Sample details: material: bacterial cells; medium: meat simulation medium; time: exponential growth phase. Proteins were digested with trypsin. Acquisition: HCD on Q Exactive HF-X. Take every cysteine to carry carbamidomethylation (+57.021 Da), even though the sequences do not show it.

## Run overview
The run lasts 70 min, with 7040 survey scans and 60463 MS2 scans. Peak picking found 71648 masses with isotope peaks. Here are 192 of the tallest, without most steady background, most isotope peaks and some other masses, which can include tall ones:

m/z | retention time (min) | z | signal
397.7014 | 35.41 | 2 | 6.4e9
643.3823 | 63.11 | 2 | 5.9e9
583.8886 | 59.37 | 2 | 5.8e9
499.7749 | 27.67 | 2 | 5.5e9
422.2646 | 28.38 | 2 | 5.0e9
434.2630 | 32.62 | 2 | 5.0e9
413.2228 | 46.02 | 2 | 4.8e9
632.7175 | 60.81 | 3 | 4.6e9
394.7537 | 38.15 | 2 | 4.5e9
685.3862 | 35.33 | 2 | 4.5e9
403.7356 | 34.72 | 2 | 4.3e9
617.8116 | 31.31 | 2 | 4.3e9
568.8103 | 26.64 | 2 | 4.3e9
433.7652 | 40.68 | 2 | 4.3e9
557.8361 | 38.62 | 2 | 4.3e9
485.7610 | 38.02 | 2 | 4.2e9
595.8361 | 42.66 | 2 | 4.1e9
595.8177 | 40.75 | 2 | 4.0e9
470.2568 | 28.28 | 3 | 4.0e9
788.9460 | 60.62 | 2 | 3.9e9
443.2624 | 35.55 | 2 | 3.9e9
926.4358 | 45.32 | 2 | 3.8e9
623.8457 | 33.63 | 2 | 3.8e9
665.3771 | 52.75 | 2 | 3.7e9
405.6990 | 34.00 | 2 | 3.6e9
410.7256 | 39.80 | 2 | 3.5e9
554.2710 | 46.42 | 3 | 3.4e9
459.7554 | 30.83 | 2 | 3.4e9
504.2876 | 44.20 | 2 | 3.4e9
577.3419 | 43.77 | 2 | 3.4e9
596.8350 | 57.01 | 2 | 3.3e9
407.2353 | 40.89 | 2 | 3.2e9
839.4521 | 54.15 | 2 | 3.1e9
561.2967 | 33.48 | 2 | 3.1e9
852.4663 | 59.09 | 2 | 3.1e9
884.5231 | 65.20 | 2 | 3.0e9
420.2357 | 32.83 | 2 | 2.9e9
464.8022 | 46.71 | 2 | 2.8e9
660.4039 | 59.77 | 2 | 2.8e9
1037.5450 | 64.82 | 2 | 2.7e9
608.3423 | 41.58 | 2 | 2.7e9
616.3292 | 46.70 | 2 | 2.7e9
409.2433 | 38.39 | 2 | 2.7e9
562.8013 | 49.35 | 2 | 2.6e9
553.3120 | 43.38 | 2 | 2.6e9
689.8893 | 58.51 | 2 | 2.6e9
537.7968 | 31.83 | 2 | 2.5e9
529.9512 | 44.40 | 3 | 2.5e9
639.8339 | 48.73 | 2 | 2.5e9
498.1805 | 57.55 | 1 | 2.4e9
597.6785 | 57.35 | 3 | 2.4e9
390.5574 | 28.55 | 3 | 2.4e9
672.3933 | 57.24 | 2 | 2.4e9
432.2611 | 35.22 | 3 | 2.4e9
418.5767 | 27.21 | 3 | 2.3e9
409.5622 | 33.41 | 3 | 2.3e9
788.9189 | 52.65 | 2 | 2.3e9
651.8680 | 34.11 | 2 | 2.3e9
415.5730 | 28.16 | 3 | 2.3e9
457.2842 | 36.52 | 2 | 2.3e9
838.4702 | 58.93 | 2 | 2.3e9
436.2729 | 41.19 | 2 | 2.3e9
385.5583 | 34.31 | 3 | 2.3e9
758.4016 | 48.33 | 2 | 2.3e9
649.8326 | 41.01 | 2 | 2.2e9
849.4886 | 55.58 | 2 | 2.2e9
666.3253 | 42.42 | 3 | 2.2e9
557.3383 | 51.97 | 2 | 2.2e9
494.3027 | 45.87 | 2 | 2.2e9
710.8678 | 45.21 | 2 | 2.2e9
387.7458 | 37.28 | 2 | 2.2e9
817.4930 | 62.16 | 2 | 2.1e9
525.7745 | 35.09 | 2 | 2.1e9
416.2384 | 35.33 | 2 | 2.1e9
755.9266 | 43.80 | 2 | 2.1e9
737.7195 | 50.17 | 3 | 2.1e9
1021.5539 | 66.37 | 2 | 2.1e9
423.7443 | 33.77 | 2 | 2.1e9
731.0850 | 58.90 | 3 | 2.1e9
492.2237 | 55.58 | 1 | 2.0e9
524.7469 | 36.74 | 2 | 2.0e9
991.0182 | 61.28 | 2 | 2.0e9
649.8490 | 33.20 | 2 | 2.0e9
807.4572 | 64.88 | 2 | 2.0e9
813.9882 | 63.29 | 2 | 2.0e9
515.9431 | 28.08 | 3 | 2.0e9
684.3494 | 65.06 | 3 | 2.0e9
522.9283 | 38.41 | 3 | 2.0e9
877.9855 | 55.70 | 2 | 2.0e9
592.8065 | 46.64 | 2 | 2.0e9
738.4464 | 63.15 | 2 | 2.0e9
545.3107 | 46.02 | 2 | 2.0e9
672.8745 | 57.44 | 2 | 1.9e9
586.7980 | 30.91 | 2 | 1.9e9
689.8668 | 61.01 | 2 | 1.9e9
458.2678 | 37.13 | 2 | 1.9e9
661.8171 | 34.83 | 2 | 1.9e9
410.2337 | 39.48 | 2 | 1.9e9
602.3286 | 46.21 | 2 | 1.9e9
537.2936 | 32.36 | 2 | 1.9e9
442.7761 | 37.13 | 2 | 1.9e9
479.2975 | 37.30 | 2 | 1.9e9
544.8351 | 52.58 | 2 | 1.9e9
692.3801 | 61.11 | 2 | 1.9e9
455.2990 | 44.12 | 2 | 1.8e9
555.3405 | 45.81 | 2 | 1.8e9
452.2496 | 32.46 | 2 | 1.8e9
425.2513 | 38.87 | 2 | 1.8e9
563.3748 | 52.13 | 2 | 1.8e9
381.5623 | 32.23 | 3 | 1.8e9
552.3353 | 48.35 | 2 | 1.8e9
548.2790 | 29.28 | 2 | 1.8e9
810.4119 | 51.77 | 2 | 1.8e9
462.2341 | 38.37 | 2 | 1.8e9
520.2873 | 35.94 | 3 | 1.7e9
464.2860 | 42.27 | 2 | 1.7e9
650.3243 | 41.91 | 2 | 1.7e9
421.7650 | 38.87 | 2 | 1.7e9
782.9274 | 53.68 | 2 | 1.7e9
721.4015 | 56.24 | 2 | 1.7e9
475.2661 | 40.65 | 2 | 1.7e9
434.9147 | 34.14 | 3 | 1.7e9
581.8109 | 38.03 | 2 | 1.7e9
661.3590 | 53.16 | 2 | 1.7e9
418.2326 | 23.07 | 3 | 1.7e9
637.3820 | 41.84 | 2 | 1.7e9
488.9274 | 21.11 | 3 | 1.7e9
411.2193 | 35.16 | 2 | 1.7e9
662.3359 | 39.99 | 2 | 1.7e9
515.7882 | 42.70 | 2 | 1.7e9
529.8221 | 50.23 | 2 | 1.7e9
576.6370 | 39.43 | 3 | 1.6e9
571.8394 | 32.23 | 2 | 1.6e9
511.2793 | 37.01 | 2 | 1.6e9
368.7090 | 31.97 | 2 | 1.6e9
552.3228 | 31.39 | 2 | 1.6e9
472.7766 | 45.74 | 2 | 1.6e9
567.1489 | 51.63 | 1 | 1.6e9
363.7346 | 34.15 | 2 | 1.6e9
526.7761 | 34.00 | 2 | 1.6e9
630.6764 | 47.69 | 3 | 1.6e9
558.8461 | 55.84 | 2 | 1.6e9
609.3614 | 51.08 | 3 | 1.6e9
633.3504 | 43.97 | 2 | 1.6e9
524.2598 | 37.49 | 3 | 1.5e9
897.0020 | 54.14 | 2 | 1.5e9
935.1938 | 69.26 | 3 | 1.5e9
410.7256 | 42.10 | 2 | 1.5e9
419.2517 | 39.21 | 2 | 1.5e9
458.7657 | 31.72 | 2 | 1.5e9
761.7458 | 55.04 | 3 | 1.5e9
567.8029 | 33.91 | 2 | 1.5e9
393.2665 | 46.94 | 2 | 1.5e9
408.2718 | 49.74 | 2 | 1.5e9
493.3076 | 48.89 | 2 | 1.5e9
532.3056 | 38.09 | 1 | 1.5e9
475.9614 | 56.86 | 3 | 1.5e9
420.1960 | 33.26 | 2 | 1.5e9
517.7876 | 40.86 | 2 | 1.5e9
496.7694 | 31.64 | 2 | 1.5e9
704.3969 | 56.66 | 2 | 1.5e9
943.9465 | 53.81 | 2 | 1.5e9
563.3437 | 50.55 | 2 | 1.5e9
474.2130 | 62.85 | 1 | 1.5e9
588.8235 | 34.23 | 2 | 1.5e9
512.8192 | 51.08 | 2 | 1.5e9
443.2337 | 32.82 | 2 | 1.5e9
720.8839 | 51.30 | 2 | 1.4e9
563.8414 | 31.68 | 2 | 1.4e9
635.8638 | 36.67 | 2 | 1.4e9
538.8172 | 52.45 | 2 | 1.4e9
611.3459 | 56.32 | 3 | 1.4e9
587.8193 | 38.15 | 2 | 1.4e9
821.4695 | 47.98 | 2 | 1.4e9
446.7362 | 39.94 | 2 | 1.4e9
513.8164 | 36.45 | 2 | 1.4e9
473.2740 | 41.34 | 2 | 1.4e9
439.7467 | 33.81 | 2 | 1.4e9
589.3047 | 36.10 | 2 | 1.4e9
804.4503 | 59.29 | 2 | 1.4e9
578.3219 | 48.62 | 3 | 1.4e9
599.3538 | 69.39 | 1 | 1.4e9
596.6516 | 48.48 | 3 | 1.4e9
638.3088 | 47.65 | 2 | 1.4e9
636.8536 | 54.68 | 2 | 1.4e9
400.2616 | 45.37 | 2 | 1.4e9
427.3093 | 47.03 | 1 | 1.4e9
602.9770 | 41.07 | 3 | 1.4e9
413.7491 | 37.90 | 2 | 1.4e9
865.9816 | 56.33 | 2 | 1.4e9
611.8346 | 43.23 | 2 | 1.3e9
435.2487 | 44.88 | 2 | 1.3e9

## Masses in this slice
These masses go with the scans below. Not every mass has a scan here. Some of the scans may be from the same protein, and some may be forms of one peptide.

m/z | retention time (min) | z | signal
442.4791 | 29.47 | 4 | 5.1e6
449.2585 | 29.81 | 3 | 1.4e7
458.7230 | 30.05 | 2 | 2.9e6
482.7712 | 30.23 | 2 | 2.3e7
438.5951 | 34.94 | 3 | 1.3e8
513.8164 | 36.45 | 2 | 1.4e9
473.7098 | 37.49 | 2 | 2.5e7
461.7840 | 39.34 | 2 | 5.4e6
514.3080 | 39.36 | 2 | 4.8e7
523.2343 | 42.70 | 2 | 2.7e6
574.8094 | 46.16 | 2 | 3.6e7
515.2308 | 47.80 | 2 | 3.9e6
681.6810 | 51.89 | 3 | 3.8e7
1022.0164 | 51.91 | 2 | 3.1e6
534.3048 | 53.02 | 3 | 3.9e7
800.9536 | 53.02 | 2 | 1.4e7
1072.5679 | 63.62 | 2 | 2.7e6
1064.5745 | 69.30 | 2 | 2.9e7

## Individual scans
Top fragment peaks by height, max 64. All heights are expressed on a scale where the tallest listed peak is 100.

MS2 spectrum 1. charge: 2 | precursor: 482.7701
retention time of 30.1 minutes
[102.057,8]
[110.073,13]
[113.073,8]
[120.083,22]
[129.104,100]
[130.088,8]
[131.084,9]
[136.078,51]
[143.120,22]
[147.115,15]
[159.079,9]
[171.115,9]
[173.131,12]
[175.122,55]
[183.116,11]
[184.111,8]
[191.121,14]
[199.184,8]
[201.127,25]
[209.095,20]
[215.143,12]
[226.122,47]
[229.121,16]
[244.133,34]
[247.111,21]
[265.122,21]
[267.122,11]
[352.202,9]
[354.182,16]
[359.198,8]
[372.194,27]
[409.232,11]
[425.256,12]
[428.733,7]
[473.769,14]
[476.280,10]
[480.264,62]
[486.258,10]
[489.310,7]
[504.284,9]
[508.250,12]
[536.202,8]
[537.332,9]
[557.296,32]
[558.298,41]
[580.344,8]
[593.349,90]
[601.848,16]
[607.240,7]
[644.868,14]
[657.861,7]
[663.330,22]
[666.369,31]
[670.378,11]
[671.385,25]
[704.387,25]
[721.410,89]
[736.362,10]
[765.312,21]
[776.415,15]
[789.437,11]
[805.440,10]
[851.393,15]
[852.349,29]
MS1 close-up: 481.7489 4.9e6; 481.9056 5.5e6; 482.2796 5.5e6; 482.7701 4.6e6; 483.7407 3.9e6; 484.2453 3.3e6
Rank 1: DKQIAFSR
How sure: 90%
Not ruled out: none in contention
Labelled peaks: y1 = 175.122 | y4 = 480.264 | y5 = 593.349 | y6 = 721.410 | y7^2 = 425.256 | b2 = 244.133 | b3 = 372.194 | y6-17 = 704.387 | y6-18^2 = 352.202 | b2-18 = 226.122 | b3-18 = 354.182 | precursor-18^2 = 473.769 | F immonium = 120.083

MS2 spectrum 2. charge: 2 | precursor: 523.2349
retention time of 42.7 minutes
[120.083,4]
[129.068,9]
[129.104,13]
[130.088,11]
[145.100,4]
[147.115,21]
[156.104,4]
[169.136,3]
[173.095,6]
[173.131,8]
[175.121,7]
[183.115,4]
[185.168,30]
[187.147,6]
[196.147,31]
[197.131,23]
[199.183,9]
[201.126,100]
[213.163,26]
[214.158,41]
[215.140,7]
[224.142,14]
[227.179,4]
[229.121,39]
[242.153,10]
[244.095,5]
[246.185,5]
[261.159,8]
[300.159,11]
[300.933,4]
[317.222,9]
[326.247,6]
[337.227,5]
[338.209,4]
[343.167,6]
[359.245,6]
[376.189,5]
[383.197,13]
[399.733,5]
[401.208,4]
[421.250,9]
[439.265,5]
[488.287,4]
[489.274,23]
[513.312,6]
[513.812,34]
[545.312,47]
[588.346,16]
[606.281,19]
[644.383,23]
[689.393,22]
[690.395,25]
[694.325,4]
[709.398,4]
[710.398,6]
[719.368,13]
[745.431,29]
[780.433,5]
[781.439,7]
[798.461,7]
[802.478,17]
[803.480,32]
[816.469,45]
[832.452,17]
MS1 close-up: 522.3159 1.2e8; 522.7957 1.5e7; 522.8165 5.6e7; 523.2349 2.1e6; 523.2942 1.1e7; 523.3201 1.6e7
Rank 1: M(+15.99)GFDFEAGR
How sure: 80%
Not ruled out: none in contention
Labelled peaks: y1 = 175.121 | y6 = 694.325 | F immonium = 120.083

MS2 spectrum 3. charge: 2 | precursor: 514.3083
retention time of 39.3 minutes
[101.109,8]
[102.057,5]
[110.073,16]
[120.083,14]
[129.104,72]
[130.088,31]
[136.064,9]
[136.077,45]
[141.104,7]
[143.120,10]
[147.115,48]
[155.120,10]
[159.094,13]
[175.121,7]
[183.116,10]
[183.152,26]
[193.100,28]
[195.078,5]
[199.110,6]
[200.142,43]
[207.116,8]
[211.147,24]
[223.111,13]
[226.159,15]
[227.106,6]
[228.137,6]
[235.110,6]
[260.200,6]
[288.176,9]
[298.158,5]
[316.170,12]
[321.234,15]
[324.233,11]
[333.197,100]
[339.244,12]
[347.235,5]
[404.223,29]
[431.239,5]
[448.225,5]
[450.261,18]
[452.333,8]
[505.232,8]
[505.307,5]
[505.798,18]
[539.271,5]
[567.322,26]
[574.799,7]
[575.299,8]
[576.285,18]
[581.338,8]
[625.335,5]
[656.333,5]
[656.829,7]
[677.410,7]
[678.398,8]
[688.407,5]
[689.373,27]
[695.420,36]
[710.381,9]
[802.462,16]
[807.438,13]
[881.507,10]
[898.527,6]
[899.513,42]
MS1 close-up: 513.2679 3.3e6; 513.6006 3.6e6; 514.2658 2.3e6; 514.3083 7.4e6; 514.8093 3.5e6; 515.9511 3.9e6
Rank 1: KPIIAGN(+0.98)WK
How sure: 99%
Not ruled out: none in contention
Labelled peaks: y1 = 147.115 | y2 = 333.197 | y3 = 448.225 | y5 = 576.285 | y6 = 689.373 | y7 = 802.462 | y8 = 899.513 | y8^2 = 450.261 | b2 = 226.159 | b3 = 339.244 | b4 = 452.333 | b7 = 695.420 | b8 = 881.507 | y1-18 = 129.104 | y1-17 = 130.088 | y2-17 = 316.170 | b3-18 = 321.234 | b7-18 = 677.410 | b7-17 = 678.398 | a1 = 101.109 | precursor-18^2 = 505.307 | precursor-17^2 = 505.798 | int. PI-28 = 183.152 | int. PI = 211.147 | int. PII = 324.233 | int. PIIAGN(+0.98) = 567.322 | W immonium = 159.094

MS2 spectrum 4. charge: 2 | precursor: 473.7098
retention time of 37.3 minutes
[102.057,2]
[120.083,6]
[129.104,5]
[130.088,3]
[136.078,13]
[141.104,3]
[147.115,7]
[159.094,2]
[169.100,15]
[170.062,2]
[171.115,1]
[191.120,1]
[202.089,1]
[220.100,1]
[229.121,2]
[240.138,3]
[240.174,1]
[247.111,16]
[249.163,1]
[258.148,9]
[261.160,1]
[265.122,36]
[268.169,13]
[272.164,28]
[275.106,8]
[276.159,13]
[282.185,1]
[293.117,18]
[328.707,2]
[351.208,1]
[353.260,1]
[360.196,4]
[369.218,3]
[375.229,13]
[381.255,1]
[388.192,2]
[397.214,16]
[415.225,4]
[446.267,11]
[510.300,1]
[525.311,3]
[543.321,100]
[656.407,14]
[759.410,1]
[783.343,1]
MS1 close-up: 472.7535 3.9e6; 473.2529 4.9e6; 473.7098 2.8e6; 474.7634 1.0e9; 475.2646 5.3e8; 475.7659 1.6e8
Rank 1: YDEMNFK
How sure: 90%
Not ruled out: none in contention
Labelled peaks: y1 = 147.115 | y6 = 783.343 | y1-17 = 130.088 | F immonium = 120.083 | Y immonium = 136.078

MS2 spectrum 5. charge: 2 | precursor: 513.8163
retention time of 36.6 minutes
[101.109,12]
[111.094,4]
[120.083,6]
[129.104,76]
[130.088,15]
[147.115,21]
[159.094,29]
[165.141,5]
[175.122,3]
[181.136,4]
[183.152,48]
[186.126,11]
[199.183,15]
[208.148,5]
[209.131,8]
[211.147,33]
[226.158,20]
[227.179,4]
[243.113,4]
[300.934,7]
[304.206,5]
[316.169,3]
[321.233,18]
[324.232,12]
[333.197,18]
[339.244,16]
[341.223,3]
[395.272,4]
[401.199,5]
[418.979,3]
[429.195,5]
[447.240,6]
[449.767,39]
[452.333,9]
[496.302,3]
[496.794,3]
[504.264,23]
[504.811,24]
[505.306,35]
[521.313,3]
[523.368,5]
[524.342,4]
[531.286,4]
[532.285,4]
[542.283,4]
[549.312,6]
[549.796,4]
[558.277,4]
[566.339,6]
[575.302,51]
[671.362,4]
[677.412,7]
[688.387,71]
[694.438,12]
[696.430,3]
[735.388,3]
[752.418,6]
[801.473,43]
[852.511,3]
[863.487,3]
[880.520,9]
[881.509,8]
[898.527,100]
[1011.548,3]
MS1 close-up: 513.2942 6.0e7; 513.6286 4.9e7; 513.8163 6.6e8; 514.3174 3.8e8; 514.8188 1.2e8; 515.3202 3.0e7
Compared with scan 3, this peptide measures about 0.98 Da lighter. The peaks in common include scan 3's b2, b3, b4, y1 and y2. Shifted by that mass: scan 3's b7 to 694.438, b8 to 880.520, y3 to 447.240, y5 to 575.302, y6 to 688.387.
Rank 1: KPIIAGNWK
How sure: 99%
Not ruled out: none in contention
Labelled peaks: y1 = 147.115 | y2 = 333.197 | y3 = 447.240 | y4 = 504.264 | y5 = 575.302 | y6 = 688.387 | y7 = 801.473 | y8 = 898.527 | y8^2 = 449.767 | b2 = 226.158 | b3 = 339.244 | b4 = 452.333 | b5 = 523.368 | b7 = 694.438 | b8 = 880.520 | y1-18 = 129.104 | y1-17 = 130.088 | y2-17 = 316.169 | y5-17 = 558.277 | y6-17 = 671.362 | y8-17 = 881.509 | b2-18 = 208.148 | b2-17 = 209.131 | b3-18 = 321.233 | b7-17 = 677.412 | b8-17 = 863.487 | a1 = 101.109 | precursor-18^2 = 504.811 | precursor-17^2 = 505.306 | int. PI-28 = 183.152 | int. II-28 = 199.183 | int. PI = 211.147 | int. II = 227.179 | int. AGN = 243.113 | int. PII = 324.232 | int. PIIA = 395.272 | int. AGNW = 429.195 | int. PIIAGN = 566.339 | W immonium = 159.094

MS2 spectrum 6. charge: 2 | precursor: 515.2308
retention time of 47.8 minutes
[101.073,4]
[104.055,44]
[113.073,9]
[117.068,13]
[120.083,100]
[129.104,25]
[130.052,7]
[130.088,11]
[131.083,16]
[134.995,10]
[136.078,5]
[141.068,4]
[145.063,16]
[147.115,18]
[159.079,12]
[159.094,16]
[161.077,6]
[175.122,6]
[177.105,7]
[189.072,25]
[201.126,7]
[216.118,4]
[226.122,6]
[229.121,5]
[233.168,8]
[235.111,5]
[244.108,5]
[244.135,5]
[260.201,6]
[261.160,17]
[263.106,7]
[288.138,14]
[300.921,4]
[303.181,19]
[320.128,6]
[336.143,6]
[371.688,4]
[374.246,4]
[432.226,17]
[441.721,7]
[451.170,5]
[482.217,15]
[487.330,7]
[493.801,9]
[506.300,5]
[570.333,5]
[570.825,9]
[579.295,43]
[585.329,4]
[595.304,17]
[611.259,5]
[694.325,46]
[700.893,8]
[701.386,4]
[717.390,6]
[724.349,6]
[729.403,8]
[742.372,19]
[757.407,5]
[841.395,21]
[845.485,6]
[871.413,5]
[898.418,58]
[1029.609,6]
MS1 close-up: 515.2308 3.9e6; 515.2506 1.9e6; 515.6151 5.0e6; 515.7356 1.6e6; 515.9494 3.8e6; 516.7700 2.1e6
Rank 1: MGFDFEAGR
How sure: 90%
Not ruled out: none in contention
Labelled peaks: y1 = 175.122 | y3 = 303.181 | y4 = 432.226 | y5 = 579.295 | y6 = 694.325 | y7 = 841.395 | y8 = 898.418 | b2 = 189.072 | b3 = 336.143 | b4 = 451.170 | a2 = 161.077 | int. FD-28 = 235.111 | int. FD = 263.106 | int. GFD = 320.128 | M immonium = 104.055 | F immonium = 120.083

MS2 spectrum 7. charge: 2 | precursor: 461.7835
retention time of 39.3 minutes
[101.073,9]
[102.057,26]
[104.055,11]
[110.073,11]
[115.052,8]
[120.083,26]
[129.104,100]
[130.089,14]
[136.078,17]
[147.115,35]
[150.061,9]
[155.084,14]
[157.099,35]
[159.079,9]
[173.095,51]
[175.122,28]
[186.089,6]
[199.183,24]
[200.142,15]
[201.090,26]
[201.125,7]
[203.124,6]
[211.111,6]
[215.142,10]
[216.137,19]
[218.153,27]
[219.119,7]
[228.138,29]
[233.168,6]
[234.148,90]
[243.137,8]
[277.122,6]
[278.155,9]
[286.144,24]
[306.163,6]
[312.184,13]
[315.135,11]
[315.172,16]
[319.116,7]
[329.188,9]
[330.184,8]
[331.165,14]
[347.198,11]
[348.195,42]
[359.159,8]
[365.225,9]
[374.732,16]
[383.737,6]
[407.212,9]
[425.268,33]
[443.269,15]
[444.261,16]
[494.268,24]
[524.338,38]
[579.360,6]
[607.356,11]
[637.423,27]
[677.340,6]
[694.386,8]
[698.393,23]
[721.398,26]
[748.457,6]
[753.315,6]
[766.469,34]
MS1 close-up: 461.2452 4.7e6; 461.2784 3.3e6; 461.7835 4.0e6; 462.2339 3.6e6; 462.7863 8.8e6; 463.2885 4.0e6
Rank 1: GVELVLHR
How sure: 98%
Not ruled out: none in contention
Labelled peaks: y1 = 175.122 | y2 = 312.184 | y3 = 425.268 | y4 = 524.338 | y5 = 637.423 | y6 = 766.469 | y6^2 = 383.737 | b2 = 157.099 | b3 = 286.144 | y6-18 = 748.457 | y6-18^2 = 374.732 | a2 = 129.104 | E immonium = 102.057 | H immonium = 110.073

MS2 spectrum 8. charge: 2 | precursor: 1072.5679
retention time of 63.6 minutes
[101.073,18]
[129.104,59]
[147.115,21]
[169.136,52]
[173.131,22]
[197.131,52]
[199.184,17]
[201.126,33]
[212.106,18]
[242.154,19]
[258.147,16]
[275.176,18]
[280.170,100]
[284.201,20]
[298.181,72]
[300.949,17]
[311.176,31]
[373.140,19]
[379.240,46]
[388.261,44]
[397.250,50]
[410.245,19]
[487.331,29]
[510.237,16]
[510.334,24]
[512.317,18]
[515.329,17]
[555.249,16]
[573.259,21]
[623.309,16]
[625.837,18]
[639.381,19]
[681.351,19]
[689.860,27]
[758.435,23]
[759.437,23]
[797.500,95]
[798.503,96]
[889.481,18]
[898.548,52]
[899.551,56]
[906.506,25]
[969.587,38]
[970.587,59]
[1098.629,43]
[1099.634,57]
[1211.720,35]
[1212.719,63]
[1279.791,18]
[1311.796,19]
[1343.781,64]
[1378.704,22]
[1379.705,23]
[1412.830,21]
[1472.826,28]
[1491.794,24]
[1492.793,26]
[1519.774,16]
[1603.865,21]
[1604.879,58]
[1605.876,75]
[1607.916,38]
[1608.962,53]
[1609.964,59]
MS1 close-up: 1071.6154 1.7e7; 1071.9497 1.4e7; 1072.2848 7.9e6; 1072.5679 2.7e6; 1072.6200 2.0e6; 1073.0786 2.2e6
Rank 1: TVQDEVEPLVQALVIEM(+15.99)SK
How sure: 90%
Not ruled out: none in contention
Labelled peaks: y1 = 147.115 | y4 = 510.237 | y5 = 623.309 | y8 = 906.506 | y12 = 1343.781 | y13 = 1472.826 | b2 = 201.126 | b5 = 573.259 | y1-18 = 129.104 | y8-17 = 889.481 | b3-18 = 311.176 | b5-18 = 555.249 | a2 = 173.131 | Q immonium = 101.073

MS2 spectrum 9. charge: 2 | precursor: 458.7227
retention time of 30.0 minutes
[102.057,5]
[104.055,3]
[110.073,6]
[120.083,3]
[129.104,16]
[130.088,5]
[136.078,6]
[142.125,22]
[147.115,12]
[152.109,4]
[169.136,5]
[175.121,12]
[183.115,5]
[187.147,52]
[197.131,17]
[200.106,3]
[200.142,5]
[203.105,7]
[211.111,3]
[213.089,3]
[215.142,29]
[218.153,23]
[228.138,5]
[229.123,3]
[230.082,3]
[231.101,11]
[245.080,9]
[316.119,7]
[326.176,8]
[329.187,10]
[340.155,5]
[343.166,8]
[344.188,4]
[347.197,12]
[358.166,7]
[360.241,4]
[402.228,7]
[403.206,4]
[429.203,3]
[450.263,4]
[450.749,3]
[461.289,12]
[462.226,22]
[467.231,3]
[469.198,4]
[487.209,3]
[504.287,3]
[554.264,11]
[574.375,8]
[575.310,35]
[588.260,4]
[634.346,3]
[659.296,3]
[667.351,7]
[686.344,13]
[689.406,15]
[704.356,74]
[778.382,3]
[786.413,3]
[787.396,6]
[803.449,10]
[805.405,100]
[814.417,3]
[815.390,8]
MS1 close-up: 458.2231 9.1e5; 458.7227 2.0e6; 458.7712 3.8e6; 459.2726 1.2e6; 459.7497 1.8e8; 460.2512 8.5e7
Rank 1: no reliable match

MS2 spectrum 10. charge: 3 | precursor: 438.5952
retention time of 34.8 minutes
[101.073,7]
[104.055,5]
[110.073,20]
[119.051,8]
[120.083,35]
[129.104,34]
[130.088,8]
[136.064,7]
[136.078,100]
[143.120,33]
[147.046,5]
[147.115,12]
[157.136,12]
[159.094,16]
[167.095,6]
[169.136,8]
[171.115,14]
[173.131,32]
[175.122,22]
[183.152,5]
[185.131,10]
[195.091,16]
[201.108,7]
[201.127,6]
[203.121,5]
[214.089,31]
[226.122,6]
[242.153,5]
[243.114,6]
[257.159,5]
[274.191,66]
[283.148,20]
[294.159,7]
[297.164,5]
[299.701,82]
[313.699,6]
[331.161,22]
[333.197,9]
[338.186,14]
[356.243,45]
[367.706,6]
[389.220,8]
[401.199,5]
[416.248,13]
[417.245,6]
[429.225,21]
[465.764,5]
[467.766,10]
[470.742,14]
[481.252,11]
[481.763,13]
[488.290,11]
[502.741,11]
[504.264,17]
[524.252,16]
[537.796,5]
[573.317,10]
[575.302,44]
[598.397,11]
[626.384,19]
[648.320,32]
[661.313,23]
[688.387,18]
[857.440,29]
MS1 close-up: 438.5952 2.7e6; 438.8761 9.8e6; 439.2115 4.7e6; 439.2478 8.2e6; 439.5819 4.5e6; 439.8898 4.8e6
Against scan 5, this peptide measures about 287.15 Da heavier. Shared peaks include that scan's y1, y2, y4, y5 and y6. Shifted by that mass: scan 5's b3 to 626.384 (b5 here).
Rank 1: MRKPIIAGNWK
How sure: 99%
Not ruled out: none in contention
Labelled peaks: y1 = 147.115 | y2 = 333.197 | y4 = 504.264 | y5 = 575.302 | y6 = 688.387 | b3 = 416.248 | b5 = 626.384 | b5^2 = 313.699 | y1-18 = 129.104 | y1-17 = 130.088 | b2-17^2 = 136.064 | a5 = 598.397 | M immonium = 104.055 | W immonium = 159.094

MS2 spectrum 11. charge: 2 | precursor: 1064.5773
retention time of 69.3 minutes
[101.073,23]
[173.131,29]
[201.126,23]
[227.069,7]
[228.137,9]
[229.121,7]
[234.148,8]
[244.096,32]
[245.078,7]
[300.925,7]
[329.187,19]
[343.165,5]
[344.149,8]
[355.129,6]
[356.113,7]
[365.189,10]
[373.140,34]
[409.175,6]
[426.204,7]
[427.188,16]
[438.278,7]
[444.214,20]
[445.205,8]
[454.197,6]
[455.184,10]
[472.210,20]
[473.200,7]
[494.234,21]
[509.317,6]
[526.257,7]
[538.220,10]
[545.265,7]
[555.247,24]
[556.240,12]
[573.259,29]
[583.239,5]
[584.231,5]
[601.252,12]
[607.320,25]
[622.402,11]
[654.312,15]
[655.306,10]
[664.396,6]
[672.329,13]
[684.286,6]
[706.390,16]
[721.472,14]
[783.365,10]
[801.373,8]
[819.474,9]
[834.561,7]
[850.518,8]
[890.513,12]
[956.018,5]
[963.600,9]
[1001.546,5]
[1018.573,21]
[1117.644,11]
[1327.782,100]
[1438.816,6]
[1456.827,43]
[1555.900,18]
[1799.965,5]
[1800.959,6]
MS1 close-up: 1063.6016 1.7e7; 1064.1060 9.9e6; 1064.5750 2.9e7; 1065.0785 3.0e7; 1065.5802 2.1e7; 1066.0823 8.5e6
Relative to scan 8, this peptide measures about 15.98 Da lighter. Shared peaks include scan 8's b2 and b5. Shifted by that mass: scan 8's y5 to 607.320, y8 to 890.513, y12 to 1327.782, y13 to 1456.827.
Rank 1: TVQDEVEPLVQALVIEMSK
How sure: 99%
Not ruled out: none in contention
Labelled peaks: y2 = 234.148 | y3 = 365.189 | y4 = 494.234 | y5 = 607.320 | y6 = 706.390 | y7 = 819.474 | y8 = 890.513 | y9 = 1018.573 | y10 = 1117.644 | y12 = 1327.782 | y12^2 = 664.396 | y13 = 1456.827 | y14 = 1555.900 | y16 = 1799.965 | b2 = 201.126 | b3 = 329.187 | b4 = 444.214 | b5 = 573.259 | b6 = 672.329 | b7 = 801.373 | y9-17 = 1001.546 | y13-18 = 1438.816 | b4-18 = 426.204 | b4-17 = 427.188 | b5-18 = 555.247 | b6-18 = 654.312 | b6-17 = 655.306 | b7-18 = 783.365 | a2 = 173.131 | a5 = 545.265 | int. DE-18 = 227.069 | int. VQ = 228.137 | int. EV = 229.121 | int. QD = 244.096 | int. DE = 245.078 | int. VQD = 343.165 | int. DEV = 344.149 | int. QDE-18 = 355.129 | int. QDE = 373.140 | int. PLVQ = 438.278 | int. VQDE = 472.210 | int. PLVQA = 509.317 | int. PLVQAL = 622.402 | Q immonium = 101.073 | y16 isotope = 1800.959

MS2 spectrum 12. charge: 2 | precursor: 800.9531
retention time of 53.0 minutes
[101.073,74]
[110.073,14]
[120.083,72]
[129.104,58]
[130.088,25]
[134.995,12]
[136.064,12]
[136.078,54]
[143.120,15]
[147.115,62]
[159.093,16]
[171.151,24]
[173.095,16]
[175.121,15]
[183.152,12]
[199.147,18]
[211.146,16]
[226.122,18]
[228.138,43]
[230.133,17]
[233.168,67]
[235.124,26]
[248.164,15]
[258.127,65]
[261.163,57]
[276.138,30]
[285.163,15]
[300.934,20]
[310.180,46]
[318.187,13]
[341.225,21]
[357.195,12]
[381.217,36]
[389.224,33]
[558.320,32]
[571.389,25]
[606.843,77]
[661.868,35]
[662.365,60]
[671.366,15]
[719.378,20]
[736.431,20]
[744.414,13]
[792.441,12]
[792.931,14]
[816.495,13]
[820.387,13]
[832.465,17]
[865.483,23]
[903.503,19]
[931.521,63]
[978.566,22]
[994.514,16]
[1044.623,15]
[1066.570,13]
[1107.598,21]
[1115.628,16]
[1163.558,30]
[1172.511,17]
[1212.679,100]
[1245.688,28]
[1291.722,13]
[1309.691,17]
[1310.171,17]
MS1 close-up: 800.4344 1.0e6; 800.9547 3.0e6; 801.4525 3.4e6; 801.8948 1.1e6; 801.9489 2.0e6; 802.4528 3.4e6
Rank 1: IFQPHLEEIIAYK
How sure: 99%
Not ruled out: none in contention
Labelled peaks: y1 = 147.115 | y2 = 310.180 | y3 = 381.217 | y6 = 736.431 | y7 = 865.483 | y8 = 978.566 | y9 = 1115.628 | y9^2 = 558.320 | y10 = 1212.679 | y10^2 = 606.843 | y12^2 = 744.414 | b2 = 261.163 | b3 = 389.224 | b8 = 994.514 | b9 = 1107.598 | b11 = 1291.722 | y1-18 = 129.104 | y1-17 = 130.088 | y11-18^2 = 661.868 | y11-17^2 = 662.365 | b12-17^2 = 719.378 | a2 = 233.168 | precursor-17^2 = 792.441 | int. QP = 226.122 | int. PH = 235.124 | int. FQ = 276.138 | Q immonium = 101.073 | H immonium = 110.073 | F immonium = 120.083 | Y immonium = 136.078

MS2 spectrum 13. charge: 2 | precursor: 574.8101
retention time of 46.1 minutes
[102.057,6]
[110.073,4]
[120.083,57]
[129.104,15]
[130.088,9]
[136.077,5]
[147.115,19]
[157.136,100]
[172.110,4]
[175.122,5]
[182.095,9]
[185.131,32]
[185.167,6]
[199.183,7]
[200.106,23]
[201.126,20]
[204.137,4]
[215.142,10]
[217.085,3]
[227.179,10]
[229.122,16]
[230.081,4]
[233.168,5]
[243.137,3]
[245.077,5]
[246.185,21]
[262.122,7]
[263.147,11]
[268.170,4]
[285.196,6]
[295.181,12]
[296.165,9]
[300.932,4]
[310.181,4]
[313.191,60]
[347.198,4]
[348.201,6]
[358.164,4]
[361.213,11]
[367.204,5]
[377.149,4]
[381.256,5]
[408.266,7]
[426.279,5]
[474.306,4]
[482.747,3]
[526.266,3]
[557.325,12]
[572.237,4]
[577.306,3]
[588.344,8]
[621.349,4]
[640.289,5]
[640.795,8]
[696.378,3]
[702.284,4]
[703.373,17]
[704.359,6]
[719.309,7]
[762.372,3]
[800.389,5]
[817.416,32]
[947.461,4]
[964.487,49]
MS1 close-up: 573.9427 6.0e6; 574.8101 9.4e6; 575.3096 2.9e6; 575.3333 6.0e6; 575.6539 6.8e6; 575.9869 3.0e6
Rank 1: AIFNDNLDVK
How sure: 99%
Not ruled out: none in contention
Labelled peaks: y1 = 147.115 | y2 = 246.185 | y3 = 361.213 | y5 = 588.344 | y6 = 703.373 | y7 = 817.416 | y8 = 964.487 | y8^2 = 482.747 | b2 = 185.131 | y1-18 = 129.104 | y1-17 = 130.088 | y7-17 = 800.389 | y8-17 = 947.461 | a2 = 157.136 | int. LD-28 = 201.126 | int. LD = 229.122 | int. ND = 230.081 | int. FN = 262.122 | int. FND = 377.149 | F immonium = 120.083

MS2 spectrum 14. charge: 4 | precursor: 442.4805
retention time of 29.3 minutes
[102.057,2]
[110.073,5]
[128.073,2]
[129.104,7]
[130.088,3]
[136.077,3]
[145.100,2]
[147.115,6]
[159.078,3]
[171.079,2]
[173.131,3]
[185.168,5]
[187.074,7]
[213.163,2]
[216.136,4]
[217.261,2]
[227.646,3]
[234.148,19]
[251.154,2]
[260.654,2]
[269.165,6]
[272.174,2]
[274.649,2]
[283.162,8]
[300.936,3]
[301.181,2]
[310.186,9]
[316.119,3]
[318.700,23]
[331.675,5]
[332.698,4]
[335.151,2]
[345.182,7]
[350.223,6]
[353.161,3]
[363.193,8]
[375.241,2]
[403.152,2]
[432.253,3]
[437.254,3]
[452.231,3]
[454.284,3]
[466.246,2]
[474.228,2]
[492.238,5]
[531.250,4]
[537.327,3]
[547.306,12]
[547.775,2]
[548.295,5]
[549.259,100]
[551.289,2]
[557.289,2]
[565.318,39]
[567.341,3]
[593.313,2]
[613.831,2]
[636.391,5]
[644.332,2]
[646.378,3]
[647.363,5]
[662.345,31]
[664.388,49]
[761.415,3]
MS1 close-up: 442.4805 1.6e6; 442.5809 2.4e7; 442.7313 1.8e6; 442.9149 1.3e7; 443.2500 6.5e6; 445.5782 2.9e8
Rank 1: no reliable match

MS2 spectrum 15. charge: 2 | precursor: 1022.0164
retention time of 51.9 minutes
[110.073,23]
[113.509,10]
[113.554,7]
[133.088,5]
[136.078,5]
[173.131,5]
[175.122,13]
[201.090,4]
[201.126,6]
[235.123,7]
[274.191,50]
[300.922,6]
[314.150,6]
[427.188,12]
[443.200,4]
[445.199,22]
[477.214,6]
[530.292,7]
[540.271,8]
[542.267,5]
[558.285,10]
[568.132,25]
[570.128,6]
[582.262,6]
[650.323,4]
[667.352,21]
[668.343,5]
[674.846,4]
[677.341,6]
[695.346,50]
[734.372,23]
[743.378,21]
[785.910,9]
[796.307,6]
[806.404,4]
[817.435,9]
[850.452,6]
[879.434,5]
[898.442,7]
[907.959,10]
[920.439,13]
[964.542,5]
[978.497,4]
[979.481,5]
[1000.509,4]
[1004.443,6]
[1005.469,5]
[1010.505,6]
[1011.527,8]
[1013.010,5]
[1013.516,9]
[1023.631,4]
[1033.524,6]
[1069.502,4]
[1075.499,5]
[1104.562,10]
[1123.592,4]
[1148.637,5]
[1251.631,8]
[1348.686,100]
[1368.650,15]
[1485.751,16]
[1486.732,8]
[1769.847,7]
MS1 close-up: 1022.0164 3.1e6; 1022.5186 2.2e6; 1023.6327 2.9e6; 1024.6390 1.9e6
Rank 1: IDDTIHPFAITMNQGDVR
How sure: 99%
Not ruled out: none in contention
Labelled peaks: y1 = 175.122 | y2 = 274.191 | y8 = 920.439 | y9 = 1033.524 | y10 = 1104.562 | y11 = 1251.631 | y12 = 1348.686 | y12^2 = 674.846 | y13 = 1485.751 | y13^2 = 743.378 | y15^2 = 850.452 | y16^2 = 907.959 | b4 = 445.199 | b5 = 558.285 | b6 = 695.346 | b9 = 1010.505 | b10 = 1123.592 | b16 = 1769.847 | y13-18^2 = 734.372 | b4-18 = 427.188 | b5-18 = 540.271 | b6-18 = 677.341 | a2 = 201.126 | a5 = 530.292 | a6 = 667.352 | precursor-18^2 = 1013.010 | int. HP = 235.123 | H immonium = 110.073 | precursor-18^2 isotope = 1013.516

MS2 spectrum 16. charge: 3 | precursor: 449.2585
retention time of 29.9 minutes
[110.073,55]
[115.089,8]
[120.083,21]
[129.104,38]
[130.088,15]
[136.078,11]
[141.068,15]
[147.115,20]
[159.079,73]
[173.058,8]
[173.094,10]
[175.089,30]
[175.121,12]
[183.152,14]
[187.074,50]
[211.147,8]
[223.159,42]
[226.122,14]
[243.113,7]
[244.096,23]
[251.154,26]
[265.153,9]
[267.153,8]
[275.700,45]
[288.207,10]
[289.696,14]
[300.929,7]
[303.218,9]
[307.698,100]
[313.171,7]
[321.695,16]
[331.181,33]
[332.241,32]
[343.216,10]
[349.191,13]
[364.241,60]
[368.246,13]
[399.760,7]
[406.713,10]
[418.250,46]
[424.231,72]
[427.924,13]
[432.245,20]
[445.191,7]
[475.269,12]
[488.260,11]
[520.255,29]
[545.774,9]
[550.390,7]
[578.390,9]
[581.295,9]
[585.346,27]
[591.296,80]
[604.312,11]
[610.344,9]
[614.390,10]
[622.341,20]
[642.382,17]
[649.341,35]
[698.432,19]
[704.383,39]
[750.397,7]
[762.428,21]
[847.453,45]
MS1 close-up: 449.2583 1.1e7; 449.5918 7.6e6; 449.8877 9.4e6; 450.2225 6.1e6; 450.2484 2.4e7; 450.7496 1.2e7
Rank 1: M(+15.99)RKPIIAGNW(+15.99)K
How sure: 90%
Not ruled out: none in contention
Labelled peaks: y1 = 147.115 | y2 = 349.191 | y4 = 520.255 | y5 = 591.296 | y6 = 704.383 | b3 = 432.245 | b4^2 = 265.153 | b5 = 642.382 | b5^2 = 321.695 | y1-18 = 129.104 | y1-17 = 130.088 | y2-18 = 331.181 | b3-64 = 368.246 | a5 = 614.390 | precursor-64^3 = 427.924

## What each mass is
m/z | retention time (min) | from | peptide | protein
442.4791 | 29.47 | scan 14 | unknown | -
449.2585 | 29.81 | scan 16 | M(+15.99)RKPIIAGNW(+15.99)K | tpiA
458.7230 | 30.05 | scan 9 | unknown | -
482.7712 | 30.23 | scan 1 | DKQIAFSR | ypwA
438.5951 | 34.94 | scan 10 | MRKPIIAGNWK | tpiA
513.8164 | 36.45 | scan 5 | KPIIAGNWK | tpiA
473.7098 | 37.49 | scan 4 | YDEMNFK | ypwA
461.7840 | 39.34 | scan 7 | GVELVLHR | secG
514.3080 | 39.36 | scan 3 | KPIIAGN(+0.98)WK | tpiA
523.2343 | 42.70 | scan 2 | M(+15.99)GFDFEAGR (uncertain) | ypwA, if the peptide is right
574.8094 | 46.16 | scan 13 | AIFNDNLDVK | ypwA
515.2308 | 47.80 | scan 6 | MGFDFEAGR | ypwA
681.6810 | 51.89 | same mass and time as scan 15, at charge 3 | IDDTIHPFAITMNQGDVR | ypwA
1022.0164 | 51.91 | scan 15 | IDDTIHPFAITMNQGDVR | ypwA
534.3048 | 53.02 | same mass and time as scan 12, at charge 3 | IFQPHLEEIIAYK | ypwA
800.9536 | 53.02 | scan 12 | IFQPHLEEIIAYK | ypwA
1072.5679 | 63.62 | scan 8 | TVQDEVEPLVQALVIEM(+15.99)SK | ypwA
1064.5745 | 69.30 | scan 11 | TVQDEVEPLVQALVIEMSK | ypwA

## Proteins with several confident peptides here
- Scans 1, 4, 6, 8, 11, 12, 13 and 15: 7 peptides of Metal-dependent carboxypeptidase (ypwA, A0A2X0QIF6). These scans cover residues 73-91, 129-141, 208-215, 221-247, 252-258 and 370-379 of its 502 residues. Scan 2 may belong here too.
- Scans 3, 5, 10 and 16: 2 peptides of Triosephosphate isomerase (tpiA, A0A1D2K0X9). These scans cover residues 1-11 of its 251 residues.